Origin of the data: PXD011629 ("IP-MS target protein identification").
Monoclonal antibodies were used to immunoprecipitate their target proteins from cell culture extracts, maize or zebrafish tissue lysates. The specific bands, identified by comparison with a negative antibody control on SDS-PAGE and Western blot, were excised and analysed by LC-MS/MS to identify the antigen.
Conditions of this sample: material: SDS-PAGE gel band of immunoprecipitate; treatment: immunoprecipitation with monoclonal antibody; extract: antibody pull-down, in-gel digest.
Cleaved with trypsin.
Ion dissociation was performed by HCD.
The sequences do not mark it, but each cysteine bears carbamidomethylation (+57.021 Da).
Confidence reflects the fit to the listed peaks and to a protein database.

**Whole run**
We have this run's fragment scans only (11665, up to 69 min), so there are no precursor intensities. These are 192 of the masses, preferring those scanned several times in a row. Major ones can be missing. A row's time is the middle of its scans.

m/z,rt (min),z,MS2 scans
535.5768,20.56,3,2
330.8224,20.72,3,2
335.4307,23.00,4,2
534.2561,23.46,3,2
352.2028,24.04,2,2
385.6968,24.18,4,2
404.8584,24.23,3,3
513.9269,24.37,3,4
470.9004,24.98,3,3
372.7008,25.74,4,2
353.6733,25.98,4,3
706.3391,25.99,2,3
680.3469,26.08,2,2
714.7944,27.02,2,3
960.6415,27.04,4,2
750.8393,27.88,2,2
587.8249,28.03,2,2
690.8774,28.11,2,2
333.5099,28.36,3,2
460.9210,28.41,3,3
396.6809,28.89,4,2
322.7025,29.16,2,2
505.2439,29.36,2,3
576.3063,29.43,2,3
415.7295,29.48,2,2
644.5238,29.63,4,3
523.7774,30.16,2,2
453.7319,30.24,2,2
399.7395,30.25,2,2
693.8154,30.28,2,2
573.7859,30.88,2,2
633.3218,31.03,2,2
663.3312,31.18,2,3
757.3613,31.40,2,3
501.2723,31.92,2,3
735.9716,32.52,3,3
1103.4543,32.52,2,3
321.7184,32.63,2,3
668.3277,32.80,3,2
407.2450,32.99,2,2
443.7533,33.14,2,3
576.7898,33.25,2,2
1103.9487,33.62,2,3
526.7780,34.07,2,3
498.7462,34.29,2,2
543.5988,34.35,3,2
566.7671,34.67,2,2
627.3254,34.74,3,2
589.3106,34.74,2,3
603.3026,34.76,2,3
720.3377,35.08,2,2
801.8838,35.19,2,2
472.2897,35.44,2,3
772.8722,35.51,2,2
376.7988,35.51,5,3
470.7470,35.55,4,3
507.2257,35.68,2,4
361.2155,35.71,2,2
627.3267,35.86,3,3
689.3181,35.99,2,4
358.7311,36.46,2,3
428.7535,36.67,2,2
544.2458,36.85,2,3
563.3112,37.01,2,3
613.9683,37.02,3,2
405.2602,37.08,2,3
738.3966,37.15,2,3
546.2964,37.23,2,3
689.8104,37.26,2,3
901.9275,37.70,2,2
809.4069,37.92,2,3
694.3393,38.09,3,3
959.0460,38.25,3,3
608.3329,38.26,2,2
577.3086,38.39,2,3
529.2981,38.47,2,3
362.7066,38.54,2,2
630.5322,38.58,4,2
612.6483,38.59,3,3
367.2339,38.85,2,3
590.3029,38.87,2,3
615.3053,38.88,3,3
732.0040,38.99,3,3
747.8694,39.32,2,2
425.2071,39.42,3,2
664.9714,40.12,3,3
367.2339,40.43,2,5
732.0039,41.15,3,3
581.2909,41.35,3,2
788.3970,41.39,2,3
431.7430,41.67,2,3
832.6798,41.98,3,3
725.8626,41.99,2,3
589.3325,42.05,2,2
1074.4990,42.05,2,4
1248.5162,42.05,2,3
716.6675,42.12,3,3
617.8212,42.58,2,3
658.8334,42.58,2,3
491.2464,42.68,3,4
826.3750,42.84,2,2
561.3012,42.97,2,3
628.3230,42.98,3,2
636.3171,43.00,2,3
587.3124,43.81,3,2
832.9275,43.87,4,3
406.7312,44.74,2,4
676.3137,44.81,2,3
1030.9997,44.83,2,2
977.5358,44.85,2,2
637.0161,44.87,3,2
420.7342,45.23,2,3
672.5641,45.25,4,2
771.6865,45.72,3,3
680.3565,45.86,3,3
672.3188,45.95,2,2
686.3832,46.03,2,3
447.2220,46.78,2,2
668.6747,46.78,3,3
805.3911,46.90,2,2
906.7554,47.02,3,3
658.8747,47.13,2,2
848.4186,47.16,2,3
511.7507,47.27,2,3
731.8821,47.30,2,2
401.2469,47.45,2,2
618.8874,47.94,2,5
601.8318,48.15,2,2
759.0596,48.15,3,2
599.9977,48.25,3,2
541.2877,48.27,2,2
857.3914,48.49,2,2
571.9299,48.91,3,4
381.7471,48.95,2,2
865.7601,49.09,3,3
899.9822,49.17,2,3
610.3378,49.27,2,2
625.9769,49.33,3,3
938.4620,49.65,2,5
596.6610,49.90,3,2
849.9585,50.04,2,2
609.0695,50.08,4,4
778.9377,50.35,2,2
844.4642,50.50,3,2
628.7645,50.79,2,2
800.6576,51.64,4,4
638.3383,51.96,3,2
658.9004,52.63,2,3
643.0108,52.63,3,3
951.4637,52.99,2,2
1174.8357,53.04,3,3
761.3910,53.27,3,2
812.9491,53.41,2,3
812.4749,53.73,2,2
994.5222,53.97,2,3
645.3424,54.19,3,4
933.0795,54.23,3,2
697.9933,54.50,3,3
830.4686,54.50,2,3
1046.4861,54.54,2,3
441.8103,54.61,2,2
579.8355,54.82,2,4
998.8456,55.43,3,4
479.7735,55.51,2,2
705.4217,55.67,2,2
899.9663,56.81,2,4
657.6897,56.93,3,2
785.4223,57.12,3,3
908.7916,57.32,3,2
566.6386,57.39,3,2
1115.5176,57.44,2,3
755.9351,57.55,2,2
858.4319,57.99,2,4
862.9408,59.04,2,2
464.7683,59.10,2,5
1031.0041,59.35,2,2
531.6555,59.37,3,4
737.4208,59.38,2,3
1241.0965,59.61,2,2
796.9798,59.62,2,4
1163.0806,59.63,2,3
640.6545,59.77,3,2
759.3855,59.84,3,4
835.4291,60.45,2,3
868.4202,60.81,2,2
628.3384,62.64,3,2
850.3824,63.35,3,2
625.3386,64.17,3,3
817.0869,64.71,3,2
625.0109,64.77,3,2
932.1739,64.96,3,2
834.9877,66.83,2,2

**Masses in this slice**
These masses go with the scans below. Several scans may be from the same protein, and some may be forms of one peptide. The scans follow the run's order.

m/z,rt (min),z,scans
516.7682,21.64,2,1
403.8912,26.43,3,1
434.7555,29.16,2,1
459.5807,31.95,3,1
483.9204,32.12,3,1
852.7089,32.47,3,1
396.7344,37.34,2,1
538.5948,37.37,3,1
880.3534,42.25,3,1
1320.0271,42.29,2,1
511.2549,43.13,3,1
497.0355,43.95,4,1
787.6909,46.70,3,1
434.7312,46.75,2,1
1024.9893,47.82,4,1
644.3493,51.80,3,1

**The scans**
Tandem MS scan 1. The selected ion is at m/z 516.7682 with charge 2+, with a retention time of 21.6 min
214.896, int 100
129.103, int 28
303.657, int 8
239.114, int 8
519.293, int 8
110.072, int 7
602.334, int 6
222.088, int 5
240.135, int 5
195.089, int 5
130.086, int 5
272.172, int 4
Peptide: KTHM[Oxidation]PFQK
Assignment confidence: toss-up
Marked peaks: imm(H) = 110.07 | y1-H2O = 129.10 | y1-NH3 = 130.09 | y4 = 519.29 | y5-CH4SO = 602.33

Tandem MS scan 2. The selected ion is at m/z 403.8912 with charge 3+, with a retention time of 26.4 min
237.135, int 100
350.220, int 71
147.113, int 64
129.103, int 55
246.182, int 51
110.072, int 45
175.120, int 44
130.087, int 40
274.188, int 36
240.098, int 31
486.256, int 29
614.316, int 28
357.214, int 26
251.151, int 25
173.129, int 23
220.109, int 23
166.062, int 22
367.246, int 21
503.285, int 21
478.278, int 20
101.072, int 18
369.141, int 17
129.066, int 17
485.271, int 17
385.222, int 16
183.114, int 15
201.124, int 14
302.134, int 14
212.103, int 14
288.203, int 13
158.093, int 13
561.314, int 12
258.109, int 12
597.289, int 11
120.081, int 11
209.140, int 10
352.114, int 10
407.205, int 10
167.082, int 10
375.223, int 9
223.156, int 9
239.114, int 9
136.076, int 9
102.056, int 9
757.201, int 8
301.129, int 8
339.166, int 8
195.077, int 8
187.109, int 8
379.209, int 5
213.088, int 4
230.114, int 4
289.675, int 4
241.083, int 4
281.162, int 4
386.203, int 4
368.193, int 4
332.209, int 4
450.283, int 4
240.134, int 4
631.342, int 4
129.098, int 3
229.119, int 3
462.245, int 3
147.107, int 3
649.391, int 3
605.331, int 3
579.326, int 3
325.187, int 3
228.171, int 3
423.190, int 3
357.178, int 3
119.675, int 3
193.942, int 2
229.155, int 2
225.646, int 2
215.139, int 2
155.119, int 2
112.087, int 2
Peptide: VHLQTQQEVK
Assignment confidence: near certain
Marked peaks: imm(Q) = 101.07 | imm(E) = 102.06 | imm(H) = 110.07 | y1-H2O = 129.10 | y1-NH3 = 130.09 | y1 = 147.11 | int. EV-CO = 201.12 | a2 = 209.14 | int. QT-H2O = 212.10 | int. HL-CO = 223.16 | y2-H2O = 228.17 | int. EV = 229.12 | y2-NH3 = 229.16 | int. QT = 230.11 | b2 = 237.14 | int. QE-H2O = 240.10 | y2 = 246.18 | int. HL = 251.15 | int. QE = 258.11 | b5-H2O^2+ = 281.16 | b3-H2O = 332.21 | int. QEV-H2O = 339.17 | b3 = 350.22 | int. QEV = 357.18 | y3-H2O = 357.21 | y3 = 375.22 | int. HLQ = 379.21 | a4 = 450.28 | b4 = 478.28 | y4-H2O = 485.27 | y4-NH3 = 486.26 | y4 = 503.29 | b5-H2O = 561.31 | b5 = 579.33 | precursor^2+ = 605.33 | y5-NH3 = 614.32 | y5 = 631.34

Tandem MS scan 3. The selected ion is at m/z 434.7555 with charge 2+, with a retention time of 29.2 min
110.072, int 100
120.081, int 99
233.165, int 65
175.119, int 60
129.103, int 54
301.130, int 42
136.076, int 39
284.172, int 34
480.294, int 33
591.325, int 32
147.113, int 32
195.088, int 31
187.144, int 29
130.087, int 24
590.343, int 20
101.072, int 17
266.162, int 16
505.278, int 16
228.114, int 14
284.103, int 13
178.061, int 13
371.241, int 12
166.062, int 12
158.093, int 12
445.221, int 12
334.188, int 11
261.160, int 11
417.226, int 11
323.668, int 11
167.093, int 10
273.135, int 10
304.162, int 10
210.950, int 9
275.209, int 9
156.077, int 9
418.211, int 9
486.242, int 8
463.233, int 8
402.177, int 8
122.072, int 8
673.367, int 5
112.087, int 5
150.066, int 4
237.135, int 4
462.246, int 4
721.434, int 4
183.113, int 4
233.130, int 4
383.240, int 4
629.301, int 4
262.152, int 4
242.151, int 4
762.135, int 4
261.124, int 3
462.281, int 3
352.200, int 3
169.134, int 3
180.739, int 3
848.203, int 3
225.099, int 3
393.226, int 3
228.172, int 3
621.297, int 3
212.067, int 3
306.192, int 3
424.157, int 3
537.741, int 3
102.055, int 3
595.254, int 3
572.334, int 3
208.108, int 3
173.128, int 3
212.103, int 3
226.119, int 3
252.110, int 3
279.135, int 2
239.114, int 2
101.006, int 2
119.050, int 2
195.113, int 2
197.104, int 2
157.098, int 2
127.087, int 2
Peptide: FLQPVHK
Assignment confidence: very likely
Marked peaks: imm(Q) = 101.07 | imm(H) = 110.07 | imm(F) = 120.08 | y1-H2O = 129.10 | y1-NH3 = 130.09 | y1 = 147.11 | a2 = 233.17 | b2 = 261.16 | y2-H2O = 266.16 | y2 = 284.17 | int. PVH = 334.19 | y3 = 383.24 | int. QPVH = 462.25 | y4-H2O = 462.28 | y4 = 480.29 | y5-NH3 = 591.33 | y6 = 721.43

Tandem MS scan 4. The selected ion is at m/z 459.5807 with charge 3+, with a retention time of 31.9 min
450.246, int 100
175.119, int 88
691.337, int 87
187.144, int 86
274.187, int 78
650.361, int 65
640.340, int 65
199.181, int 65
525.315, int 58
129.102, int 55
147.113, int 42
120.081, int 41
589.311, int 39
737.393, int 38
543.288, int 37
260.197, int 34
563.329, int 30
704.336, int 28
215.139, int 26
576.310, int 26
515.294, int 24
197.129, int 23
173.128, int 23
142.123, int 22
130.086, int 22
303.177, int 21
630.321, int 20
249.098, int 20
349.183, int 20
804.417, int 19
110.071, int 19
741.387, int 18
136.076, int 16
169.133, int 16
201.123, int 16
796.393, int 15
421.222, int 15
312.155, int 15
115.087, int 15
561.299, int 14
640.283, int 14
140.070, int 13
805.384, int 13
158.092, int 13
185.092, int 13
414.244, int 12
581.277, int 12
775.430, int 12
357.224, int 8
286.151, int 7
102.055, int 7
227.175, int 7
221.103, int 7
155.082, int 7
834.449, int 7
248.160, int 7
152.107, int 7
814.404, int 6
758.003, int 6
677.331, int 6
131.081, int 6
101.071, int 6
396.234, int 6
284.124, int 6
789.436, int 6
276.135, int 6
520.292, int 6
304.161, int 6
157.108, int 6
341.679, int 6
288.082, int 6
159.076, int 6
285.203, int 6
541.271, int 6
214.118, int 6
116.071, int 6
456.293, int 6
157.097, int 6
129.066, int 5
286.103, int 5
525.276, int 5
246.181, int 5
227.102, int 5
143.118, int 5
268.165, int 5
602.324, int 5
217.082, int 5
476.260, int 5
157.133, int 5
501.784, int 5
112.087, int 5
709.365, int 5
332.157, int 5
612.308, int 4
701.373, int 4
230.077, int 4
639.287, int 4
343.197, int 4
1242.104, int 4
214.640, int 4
Peptide: RKEEPSSIFQR
Assignment confidence: likely
Alternative assignments: RKEEPSSLFQR, long shot
Mass alone cannot separate the I and L versions.
Marked peaks for the first candidate: imm(Q) = 101.07 | imm(E) = 102.06 | imm(R-NH3) = 112.09 | imm(F) = 120.08 | y1-H2O = 157.11 | y1-NH3 = 158.09 | y1 = 175.12 | b2 = 285.20 | y2-NH3 = 286.15 | y2 = 303.18 | b3-H2O = 396.23 | b3 = 414.24 | y3 = 450.25 | a4 = 515.29 | b4-H2O = 525.28 | b4 = 543.29 | y4 = 563.33 | b5 = 640.34 | y5 = 650.36 | b6-H2O = 709.37 | y6 = 737.39 | b7-H2O = 796.39 | b7 = 814.40 | y7 = 834.45
Likely also present: LIDNISSR, charge 2, m/z 459.26; its peaks: b2 = 227.18 | y3 = 349.18 | y5 = 576.31 | y6 = 691.34 | y7 = 804.42

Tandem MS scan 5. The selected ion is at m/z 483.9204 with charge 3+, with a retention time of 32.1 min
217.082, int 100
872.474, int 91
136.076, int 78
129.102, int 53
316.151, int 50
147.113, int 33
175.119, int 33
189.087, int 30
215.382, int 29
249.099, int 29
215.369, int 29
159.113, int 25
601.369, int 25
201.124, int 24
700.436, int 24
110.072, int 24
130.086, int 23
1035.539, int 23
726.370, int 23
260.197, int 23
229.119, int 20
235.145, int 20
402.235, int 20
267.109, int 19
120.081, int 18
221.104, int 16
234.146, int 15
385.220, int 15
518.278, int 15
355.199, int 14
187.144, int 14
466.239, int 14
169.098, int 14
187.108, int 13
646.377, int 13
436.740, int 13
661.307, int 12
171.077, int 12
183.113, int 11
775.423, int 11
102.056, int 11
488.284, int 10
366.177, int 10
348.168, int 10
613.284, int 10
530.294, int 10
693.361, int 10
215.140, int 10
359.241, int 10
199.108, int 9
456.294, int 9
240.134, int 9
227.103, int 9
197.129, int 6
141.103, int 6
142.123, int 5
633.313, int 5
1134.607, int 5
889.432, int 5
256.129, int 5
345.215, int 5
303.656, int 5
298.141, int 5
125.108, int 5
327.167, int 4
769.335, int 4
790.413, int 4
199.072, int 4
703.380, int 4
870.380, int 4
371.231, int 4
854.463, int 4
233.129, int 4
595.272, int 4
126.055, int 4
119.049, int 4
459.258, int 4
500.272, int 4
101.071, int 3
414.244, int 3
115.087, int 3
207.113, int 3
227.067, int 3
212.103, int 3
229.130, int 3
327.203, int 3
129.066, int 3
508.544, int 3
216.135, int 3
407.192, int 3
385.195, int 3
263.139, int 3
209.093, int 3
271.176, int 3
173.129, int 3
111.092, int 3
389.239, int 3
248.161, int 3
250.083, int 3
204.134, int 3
Peptide: VSEVYPEKEELK
Assignment confidence: near certain
Marked peaks: imm(E) = 102.06 | y1-H2O = 129.10 | y1-NH3 = 130.09 | imm(Y) = 136.08 | y1 = 147.11 | a2 = 159.11 | b2-H2O = 169.10 | b2 = 187.11 | y2 = 260.20 | b3-H2O = 298.14 | b3 = 316.15 | int. PEK = 355.20 | y3-H2O = 371.23 | y3 = 389.24 | y7^2+ = 436.74 | y4-H2O = 500.27 | y4 = 518.28 | int. PEKEE = 613.28 | y5 = 646.38 | int. PEKEEL = 726.37 | y6 = 775.42 | y7-H2O = 854.46 | y7 = 872.47 | y8 = 1035.54 | y9 = 1134.61

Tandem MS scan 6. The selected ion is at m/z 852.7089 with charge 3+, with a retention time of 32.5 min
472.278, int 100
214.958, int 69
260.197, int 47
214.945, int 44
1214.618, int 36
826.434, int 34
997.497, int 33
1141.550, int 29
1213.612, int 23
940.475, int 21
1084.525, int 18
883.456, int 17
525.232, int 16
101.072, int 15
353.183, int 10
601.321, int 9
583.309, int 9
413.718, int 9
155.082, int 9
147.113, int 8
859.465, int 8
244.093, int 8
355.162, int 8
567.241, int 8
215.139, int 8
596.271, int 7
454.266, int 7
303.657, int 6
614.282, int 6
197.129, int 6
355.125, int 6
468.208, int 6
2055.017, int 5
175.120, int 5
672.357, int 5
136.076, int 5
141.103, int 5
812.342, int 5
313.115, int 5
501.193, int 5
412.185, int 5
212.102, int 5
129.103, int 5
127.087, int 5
Peptide: no peptide assigned

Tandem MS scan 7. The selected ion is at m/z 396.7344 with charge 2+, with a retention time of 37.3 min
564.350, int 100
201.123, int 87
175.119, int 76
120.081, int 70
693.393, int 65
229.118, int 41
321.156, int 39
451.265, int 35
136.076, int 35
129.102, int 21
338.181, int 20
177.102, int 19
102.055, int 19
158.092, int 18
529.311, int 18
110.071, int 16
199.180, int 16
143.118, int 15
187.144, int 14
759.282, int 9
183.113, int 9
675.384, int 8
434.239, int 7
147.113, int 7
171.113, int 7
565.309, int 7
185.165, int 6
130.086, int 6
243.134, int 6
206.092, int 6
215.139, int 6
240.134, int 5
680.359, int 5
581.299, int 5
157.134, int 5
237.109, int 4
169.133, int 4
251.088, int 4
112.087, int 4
Peptide: not identified

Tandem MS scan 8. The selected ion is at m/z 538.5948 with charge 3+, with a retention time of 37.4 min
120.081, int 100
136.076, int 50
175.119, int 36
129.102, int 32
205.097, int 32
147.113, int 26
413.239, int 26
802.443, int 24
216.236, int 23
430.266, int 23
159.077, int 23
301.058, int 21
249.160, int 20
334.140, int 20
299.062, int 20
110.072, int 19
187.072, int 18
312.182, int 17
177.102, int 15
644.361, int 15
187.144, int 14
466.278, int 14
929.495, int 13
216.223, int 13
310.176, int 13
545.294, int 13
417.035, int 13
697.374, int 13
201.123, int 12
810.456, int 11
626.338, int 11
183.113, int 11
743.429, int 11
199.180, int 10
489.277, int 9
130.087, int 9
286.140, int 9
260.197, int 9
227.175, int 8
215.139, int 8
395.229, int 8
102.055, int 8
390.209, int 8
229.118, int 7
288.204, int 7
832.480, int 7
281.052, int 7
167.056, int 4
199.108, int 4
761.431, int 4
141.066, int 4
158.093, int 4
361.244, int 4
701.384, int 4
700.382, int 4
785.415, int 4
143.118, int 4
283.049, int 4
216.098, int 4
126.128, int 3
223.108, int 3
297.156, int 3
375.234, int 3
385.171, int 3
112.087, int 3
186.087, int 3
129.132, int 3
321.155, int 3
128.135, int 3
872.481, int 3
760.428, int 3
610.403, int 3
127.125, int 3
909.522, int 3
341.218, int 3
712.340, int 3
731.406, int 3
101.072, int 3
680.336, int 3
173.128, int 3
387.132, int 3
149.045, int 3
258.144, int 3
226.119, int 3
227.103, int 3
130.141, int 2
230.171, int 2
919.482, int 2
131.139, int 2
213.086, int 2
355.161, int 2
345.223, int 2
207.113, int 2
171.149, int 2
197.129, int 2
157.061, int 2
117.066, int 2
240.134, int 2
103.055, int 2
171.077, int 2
Peptide: DANEQM[Oxidation]VLAHVTNR
Assignment confidence: near certain
Marked peaks: imm(Q) = 101.07 | imm(E) = 102.06 | imm(H) = 110.07 | imm(R-NH3) = 112.09 | y1-NH3 = 158.09 | a2 = 159.08 | y1 = 175.12 | b2 = 187.07 | y3 = 390.21 | y4 = 489.28 | y5 = 626.34 | y6 = 697.37 | y7 = 810.46 | y8 = 909.52

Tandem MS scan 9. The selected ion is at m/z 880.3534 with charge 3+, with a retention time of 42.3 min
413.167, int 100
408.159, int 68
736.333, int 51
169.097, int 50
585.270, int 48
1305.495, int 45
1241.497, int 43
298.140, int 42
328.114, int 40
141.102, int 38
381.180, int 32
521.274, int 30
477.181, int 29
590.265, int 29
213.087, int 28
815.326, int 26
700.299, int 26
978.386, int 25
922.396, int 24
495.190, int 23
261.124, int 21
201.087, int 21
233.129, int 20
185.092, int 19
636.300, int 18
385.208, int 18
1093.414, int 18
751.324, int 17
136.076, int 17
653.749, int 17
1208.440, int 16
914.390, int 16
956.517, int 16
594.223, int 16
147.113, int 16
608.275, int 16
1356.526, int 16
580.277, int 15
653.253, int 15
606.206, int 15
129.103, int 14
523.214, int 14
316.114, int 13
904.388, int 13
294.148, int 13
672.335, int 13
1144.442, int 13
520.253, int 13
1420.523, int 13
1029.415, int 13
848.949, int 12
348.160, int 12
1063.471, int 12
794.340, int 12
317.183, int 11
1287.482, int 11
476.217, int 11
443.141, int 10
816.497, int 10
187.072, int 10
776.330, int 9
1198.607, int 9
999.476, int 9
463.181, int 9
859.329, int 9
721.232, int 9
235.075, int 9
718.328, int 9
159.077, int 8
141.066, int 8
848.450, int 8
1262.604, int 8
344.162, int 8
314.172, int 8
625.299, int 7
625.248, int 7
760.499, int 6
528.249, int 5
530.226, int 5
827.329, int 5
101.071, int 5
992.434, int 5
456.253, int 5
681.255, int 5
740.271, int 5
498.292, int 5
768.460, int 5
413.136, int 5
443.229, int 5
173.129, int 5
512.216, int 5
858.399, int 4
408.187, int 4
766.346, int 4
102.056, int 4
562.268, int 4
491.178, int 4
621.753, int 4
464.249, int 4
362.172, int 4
Peptide: GEPYM[Oxidation]SIQPAEDPDDYDDGFSM[Oxidation]K
Assignment confidence: near certain
Marked peaks: imm(Q) = 101.07 | imm(E) = 102.06 | y1-H2O = 129.10 | imm(Y) = 136.08 | y1 = 147.11 | a2 = 159.08 | b2 = 187.07 | y2 = 294.15 | int. PAE = 298.14 | int. AED = 316.11 | y3-CH4SO = 317.18 | int. DPD = 328.11 | int. M[Oxidation]SI = 348.16 | y3 = 381.18 | int. PYM[Oxidation] = 408.16 | int. PAED = 413.17 | int. DPDD = 443.14 | y4-CH4SO = 464.25 | int. M[Oxidation]SIQ = 476.22 | int. PDDY = 491.18 | int. PYM[Oxidation]S = 495.19 | y5-CH4SO = 521.27 | y4 = 528.25 | b5-CH4SO = 530.23 | y5 = 585.27 | b5 = 594.22 | int. PDDYD = 606.21 | int. PYM[Oxidation]SI = 608.28 | int. PAEDPD = 625.25 | y6-CH4SO = 636.30 | y11^2+ = 653.25 | y11^2+ isotope = 653.75 | b6 = 681.26 | y6 = 700.30 | int. PDDYDD = 721.23 | int. PYM[Oxidation]SIQ = 736.33 | y7-CH4SO = 751.32 | a7 = 766.35 | b7-H2O = 776.33 | b7 = 794.34 | y7 = 815.33 | y15-CH4SO^2+ = 827.33 | b8-CH4SO = 858.40 | y15^2+ = 859.33 | b8-H2O = 904.39 | y8-CH4SO = 914.39 | b8 = 922.40 | y8 = 978.39 | y9-CH4SO = 1029.42 | y9 = 1093.41 | y10-CH4SO = 1144.44 | y10 = 1208.44 | y11-CH4SO = 1241.50 | y11-H2O = 1287.48 | y11 = 1305.50 | y12-CH4SO = 1356.53 | y12 = 1420.52

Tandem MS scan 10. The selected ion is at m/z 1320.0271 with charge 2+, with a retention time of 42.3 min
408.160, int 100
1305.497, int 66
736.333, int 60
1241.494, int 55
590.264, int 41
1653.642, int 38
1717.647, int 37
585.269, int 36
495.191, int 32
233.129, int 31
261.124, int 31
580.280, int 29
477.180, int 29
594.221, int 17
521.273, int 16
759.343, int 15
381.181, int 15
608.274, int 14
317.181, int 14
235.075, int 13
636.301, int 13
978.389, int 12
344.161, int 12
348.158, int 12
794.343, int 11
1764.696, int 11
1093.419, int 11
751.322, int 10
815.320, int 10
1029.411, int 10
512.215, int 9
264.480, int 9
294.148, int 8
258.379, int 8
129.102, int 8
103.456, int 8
Same neutral mass as scan 9, in a different charge state and at about the same time. The peaks in common include scan 9's b7, y2, y3, y5, y7, y8, y9 and y11.
Peptide: GEPYM[Oxidation]SIQPAEDPDDYDDGFSM[Oxidation]K
Assignment confidence: very likely
Marked peaks: y1-H2O = 129.10 | y2 = 294.15 | y3-CH4SO = 317.18 | int. M[Oxidation]SI = 348.16 | y3 = 381.18 | int. PYM[Oxidation] = 408.16 | int. PYM[Oxidation]S = 495.19 | y5-CH4SO = 521.27 | y5 = 585.27 | b5 = 594.22 | int. PYM[Oxidation]SI = 608.27 | y6-CH4SO = 636.30 | int. PYM[Oxidation]SIQ = 736.33 | y7-CH4SO = 751.32 | b7 = 794.34 | y7 = 815.32 | y8 = 978.39 | y9-CH4SO = 1029.41 | y9 = 1093.42 | y11-CH4SO = 1241.49 | y11 = 1305.50 | y15 = 1717.65

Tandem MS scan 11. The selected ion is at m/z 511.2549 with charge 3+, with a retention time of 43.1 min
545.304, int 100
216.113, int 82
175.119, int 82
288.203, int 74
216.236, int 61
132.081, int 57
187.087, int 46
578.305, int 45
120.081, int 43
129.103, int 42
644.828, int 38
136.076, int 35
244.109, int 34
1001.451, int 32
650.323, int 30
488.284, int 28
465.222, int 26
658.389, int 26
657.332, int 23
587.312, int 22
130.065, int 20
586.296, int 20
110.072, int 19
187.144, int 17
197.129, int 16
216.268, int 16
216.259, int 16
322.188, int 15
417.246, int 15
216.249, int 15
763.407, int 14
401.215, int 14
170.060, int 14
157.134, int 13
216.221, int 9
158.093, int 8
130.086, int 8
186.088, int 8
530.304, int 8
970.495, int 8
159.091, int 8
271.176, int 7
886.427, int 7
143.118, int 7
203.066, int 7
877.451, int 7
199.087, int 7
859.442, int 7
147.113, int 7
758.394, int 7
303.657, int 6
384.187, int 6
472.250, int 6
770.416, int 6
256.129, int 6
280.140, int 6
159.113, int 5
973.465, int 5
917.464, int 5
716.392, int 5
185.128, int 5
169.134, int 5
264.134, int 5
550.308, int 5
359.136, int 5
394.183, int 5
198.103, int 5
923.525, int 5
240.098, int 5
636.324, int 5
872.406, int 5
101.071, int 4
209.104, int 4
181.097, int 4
Peptide: GWDSVDREVAEIR
Assignment confidence: near certain
Marked peaks: y1-NH3 = 158.09 | imm(W) = 159.09 | y1 = 175.12 | a2 = 216.11 | b2 = 244.11 | y2-NH3 = 271.18 | y2 = 288.20 | b3 = 359.14 | y3 = 417.25 | y4 = 488.28 | y10-H2O^2+ = 578.31 | y10^2+ = 587.31 | y11^2+ = 644.83 | y6 = 716.39 | y8-NH3 = 970.50

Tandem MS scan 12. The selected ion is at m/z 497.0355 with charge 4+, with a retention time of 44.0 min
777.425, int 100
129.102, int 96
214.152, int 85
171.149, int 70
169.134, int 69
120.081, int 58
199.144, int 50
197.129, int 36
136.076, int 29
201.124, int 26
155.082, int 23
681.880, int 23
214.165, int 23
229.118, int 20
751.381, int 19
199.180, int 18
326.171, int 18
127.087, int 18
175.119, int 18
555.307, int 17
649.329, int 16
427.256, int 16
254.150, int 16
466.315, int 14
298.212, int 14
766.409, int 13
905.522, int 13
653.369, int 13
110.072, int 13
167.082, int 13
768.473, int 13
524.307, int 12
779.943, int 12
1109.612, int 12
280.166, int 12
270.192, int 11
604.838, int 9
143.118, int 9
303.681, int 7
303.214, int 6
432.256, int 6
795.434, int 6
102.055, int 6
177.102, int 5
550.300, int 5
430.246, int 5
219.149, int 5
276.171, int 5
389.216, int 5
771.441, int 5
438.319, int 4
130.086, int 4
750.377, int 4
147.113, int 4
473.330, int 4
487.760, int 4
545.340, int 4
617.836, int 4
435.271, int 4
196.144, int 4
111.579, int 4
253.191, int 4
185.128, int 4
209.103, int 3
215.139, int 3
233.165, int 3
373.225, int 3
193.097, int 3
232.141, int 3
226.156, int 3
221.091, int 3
Peptide: VVVEPVGPVGFKPETFRK
Assignment confidence: near certain
Marked peaks: imm(E) = 102.06 | imm(F) = 120.08 | y1-H2O = 129.10 | y1-NH3 = 130.09 | y1 = 147.11 | a2 = 171.15 | b2 = 199.14 | int. PVG = 254.15 | y4^2+ = 276.17 | b3 = 298.21 | y2 = 303.21 | int. VEP = 326.17 | int. FKP = 373.23 | y6^2+ = 389.22 | b4 = 427.26 | int. GFKP = 430.25 | b5 = 524.31 | y9^2+ = 555.31 | y10^2+ = 604.84 | y12^2+ = 681.88 | y6 = 777.43 | y14^2+ = 779.94 | y7 = 905.52 | y9 = 1109.61

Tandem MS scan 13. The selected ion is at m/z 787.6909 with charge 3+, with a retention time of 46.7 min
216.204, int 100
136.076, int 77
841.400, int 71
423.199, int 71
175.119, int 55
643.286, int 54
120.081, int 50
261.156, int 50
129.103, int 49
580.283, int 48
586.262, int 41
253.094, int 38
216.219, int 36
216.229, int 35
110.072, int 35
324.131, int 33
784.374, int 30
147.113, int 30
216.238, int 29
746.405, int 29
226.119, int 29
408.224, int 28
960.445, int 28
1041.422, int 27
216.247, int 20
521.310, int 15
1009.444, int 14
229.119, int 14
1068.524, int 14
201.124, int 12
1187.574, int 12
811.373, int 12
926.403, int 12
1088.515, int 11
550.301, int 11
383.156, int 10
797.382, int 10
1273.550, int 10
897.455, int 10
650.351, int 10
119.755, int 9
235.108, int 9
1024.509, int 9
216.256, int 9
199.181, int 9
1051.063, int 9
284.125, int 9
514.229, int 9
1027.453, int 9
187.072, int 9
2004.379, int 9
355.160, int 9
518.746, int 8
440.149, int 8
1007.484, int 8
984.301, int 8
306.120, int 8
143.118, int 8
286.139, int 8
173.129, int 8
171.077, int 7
Peptide: HDAVYGPADTM[Oxidation]VQYM[Oxidation]ELFNK
Assignment confidence: near certain
Marked peaks: imm(H) = 110.07 | imm(F) = 120.08 | y1-H2O = 129.10 | imm(Y) = 136.08 | y1 = 147.11 | int. DA = 187.07 | int. GPA = 226.12 | b2 = 253.09 | y2 = 261.16 | int. PAD = 284.13 | int. DAV = 286.14 | b3-H2O = 306.12 | b3 = 324.13 | y3 = 408.22 | b4 = 423.20 | int. YM[Oxidation]E = 440.15 | b10^2+ = 514.23 | y4 = 521.31 | b5 = 586.26 | b6 = 643.29 | y5 = 650.35 | y6 = 797.38 | b8 = 811.37 | b9 = 926.40 | y7 = 960.45 | b10-H2O = 1009.44 | y8-CH4SO = 1024.51 | b10 = 1027.45 | y8 = 1088.52 | y9 = 1187.57 | b12 = 1273.55

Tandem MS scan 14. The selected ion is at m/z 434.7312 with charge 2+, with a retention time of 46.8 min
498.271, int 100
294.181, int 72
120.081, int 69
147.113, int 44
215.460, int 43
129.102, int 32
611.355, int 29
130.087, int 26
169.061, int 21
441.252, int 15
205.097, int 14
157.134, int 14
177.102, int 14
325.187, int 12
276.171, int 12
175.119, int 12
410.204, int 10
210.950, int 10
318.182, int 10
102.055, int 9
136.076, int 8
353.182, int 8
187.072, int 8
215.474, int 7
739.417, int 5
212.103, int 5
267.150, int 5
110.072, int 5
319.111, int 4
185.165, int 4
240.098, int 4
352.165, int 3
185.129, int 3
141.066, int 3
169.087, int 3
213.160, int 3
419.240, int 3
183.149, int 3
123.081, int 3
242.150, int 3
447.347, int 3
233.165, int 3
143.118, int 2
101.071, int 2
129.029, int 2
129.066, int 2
Peptide: EGALGFFK
Assignment confidence: near certain
Marked peaks: int. GA-CO = 101.07 | a1 = 102.06 | imm(F) = 120.08 | int. GA = 129.07 | y1-H2O = 129.10 | y1-NH3 = 130.09 | y1 = 147.11 | int. AL-CO = 157.13 | b2-H2O = 169.06 | int. GF-CO = 177.10 | int. AL = 185.13 | b2 = 187.07 | int. GF = 205.10 | b3-H2O = 240.10 | int. GAL = 242.15 | y2-H2O = 276.17 | y2 = 294.18 | int. LGF = 318.18 | int. GFF = 352.17 | b4-H2O = 353.18 | b5-H2O = 410.20 | y3 = 441.25 | y4 = 498.27 | y5 = 611.36 | y7 = 739.42

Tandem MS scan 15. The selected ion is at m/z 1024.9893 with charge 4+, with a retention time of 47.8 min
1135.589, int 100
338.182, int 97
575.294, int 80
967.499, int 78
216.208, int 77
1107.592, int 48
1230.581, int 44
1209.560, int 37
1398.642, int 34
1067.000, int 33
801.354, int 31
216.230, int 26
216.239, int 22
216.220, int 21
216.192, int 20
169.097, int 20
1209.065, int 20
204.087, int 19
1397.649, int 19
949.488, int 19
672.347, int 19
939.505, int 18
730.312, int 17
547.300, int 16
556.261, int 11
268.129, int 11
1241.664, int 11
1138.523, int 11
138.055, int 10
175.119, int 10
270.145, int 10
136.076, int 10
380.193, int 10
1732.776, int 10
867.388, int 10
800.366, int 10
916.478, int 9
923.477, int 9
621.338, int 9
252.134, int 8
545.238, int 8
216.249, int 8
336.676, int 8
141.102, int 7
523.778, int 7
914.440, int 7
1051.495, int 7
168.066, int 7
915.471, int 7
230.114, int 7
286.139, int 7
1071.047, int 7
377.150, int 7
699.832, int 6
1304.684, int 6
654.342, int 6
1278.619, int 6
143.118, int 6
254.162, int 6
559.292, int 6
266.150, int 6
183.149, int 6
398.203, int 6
Peptide: RPSYAPPPTPAPATQM[Oxidation]PSTPGFVGYNPYSHLAYNN[Deamidated]YR
Assignment confidence: very likely
Marked peaks: imm(Y) = 136.08 | int. AP-CO = 141.10 | int. AP = 169.10 | y1 = 175.12 | int. TQ = 230.11 | int. TPA-H2O = 252.13 | b2 = 254.16 | int. APP = 266.15 | int. PST-H2O = 268.13 | int. TPA = 270.15 | int. PST = 286.14 | b6^2+ = 336.68 | y2 = 338.18 | int. TQM[Oxidation] = 377.15 | int. PATQ = 398.20 | b10-H2O^2+ = 523.78 | int. PATQM[Oxidation] = 545.24 | a5 = 547.30 | b11-H2O^2+ = 559.29 | b5 = 575.29 | b6-H2O = 654.34 | b6 = 672.35 | y11^2+ = 699.83 | y5 = 730.31 | y6 = 801.35 | y7 = 914.44 | a9 = 939.51 | b9-H2O = 949.49 | b9 = 967.50 | y8 = 1051.50 | y18^2+ = 1067.00 | a11 = 1107.59 | b11 = 1135.59 | y9 = 1138.52 | y21^2+ = 1209.56 | y11 = 1398.64 | y14 = 1732.78

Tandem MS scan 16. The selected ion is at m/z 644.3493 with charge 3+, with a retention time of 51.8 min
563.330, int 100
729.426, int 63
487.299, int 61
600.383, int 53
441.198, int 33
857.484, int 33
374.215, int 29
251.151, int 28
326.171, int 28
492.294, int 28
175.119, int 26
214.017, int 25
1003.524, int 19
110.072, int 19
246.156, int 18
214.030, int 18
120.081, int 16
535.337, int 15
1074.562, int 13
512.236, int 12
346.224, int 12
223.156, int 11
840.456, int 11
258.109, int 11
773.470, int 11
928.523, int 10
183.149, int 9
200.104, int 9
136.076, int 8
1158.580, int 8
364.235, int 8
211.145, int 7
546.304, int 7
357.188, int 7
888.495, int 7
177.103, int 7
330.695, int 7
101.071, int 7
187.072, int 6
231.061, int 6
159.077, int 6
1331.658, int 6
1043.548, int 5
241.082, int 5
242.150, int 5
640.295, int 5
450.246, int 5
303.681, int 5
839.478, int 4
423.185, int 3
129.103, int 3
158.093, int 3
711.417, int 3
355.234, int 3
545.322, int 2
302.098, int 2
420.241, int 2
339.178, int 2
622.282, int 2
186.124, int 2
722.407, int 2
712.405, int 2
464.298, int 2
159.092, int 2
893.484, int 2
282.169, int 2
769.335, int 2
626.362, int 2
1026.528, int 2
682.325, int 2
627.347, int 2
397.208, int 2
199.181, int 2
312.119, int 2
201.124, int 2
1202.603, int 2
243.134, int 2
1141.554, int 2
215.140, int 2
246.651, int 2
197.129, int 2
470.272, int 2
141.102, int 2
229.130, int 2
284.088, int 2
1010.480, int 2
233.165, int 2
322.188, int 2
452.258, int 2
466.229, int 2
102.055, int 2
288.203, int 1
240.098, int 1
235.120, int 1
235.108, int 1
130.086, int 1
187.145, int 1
Peptide: HLLQAPLDDAQEILQAR
Assignment confidence: near certain
Marked peaks: imm(Q) = 101.07 | imm(E) = 102.06 | imm(H) = 110.07 | y1-NH3 = 158.09 | int. DA-CO = 159.08 | y1 = 175.12 | int. PL-CO = 183.15 | int. DA = 187.07 | int. QA = 200.10 | int. PL = 211.15 | int. EI-CO = 215.14 | a2 = 223.16 | y2-NH3 = 229.13 | int. DD = 231.06 | int. QE-H2O = 240.10 | int. LQ = 242.15 | int. EI = 243.13 | y2 = 246.16 | b4^2+ = 246.65 | b2 = 251.15 | int. QE = 258.11 | b5^2+ = 282.17 | int. DDA = 302.10 | int. PLD = 326.17 | b6^2+ = 330.70 | b3-H2O = 346.22 | int. LLQ = 355.23 | y3-NH3 = 357.19 | b3 = 364.24 | y3 = 374.22 | int. APLD = 397.21 | y7-H2O^2+ = 420.24 | int. PLDD = 441.20 | a4 = 464.30 | y4-NH3 = 470.27 | y4 = 487.30 | b4 = 492.29 | int. PLDDA = 512.24 | a5 = 535.34 | b5-H2O = 545.32 | b5-NH3 = 546.30 | b5 = 563.33 | y5 = 600.38 | int. PLDDAQ = 640.30 | y6-H2O = 711.42 | y6-NH3 = 712.41 | y6 = 729.43 | b7 = 773.47 | y7-H2O = 839.48 | y7-NH3 = 840.46 | y7 = 857.48 | b8 = 888.50 | y8 = 928.52 | b9 = 1003.52 | y9-NH3 = 1026.53 | y9 = 1043.55 | b10 = 1074.56 | y10-NH3 = 1141.55 | y10 = 1158.58 | b12 = 1331.66

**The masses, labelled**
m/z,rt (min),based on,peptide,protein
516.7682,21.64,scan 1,KTHM[Oxidation]PFQK (uncertain),"LGALS9, if the peptide is right"
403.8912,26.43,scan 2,VHLQTQQEVK,SLC25A10
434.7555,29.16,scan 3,FLQPVHK,SEC23B
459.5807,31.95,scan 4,RKEEPSSIFQR (I or L uncertain),MED6
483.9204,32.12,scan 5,VSEVYPEKEELK,SLC2A5
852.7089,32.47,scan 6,no label,-
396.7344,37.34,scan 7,no label,-
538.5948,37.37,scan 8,DANEQM[Oxidation]VLAHVTNR,SLC30A6
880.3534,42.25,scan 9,GEPYM[Oxidation]SIQPAEDPDDYDDGFSM[Oxidation]K,SMARCE1
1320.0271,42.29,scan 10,GEPYM[Oxidation]SIQPAEDPDDYDDGFSM[Oxidation]K,SMARCE1
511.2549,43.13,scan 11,GWDSVDREVAEIR,SLC2A5
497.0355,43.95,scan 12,VVVEPVGPVGFKPETFRK,MRPL37
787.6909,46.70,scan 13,HDAVYGPADTM[Oxidation]VQYM[Oxidation]ELFNK,MED20
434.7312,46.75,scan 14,EGALGFFK,SLC25A19
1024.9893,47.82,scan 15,RPSYAPPPTPAPATQM[Oxidation]PSTPGFVGYNPYSHLAYNN[Deamidated]YR,SMARCE1
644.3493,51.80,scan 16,HLLQAPLDDAQEILQAR,SEC23B

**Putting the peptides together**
- Scans 3 and 16: 2 peptides of Protein transport protein Sec23B (SEC23B, Q15437, Homo sapiens). These scans cover residues 231-237 and 685-701 of its 767 residues.
- Scans 5 and 11: 2 peptides of Solute carrier family 2, facilitated glucose transporter member 5 (SLC2A5, P22732, Homo sapiens). These scans cover residues 239-251 and 481-492 of its 501 residues.
- Scans 9, 10 and 15: 2 peptides of SWI/SNF-related matrix-associated actin-dependent regulator of chromatin subfamily E member 1 (SMARCE1, Q969G3, Homo sapiens). These scans cover residues 4-40 and 167-189 of its 411 residues.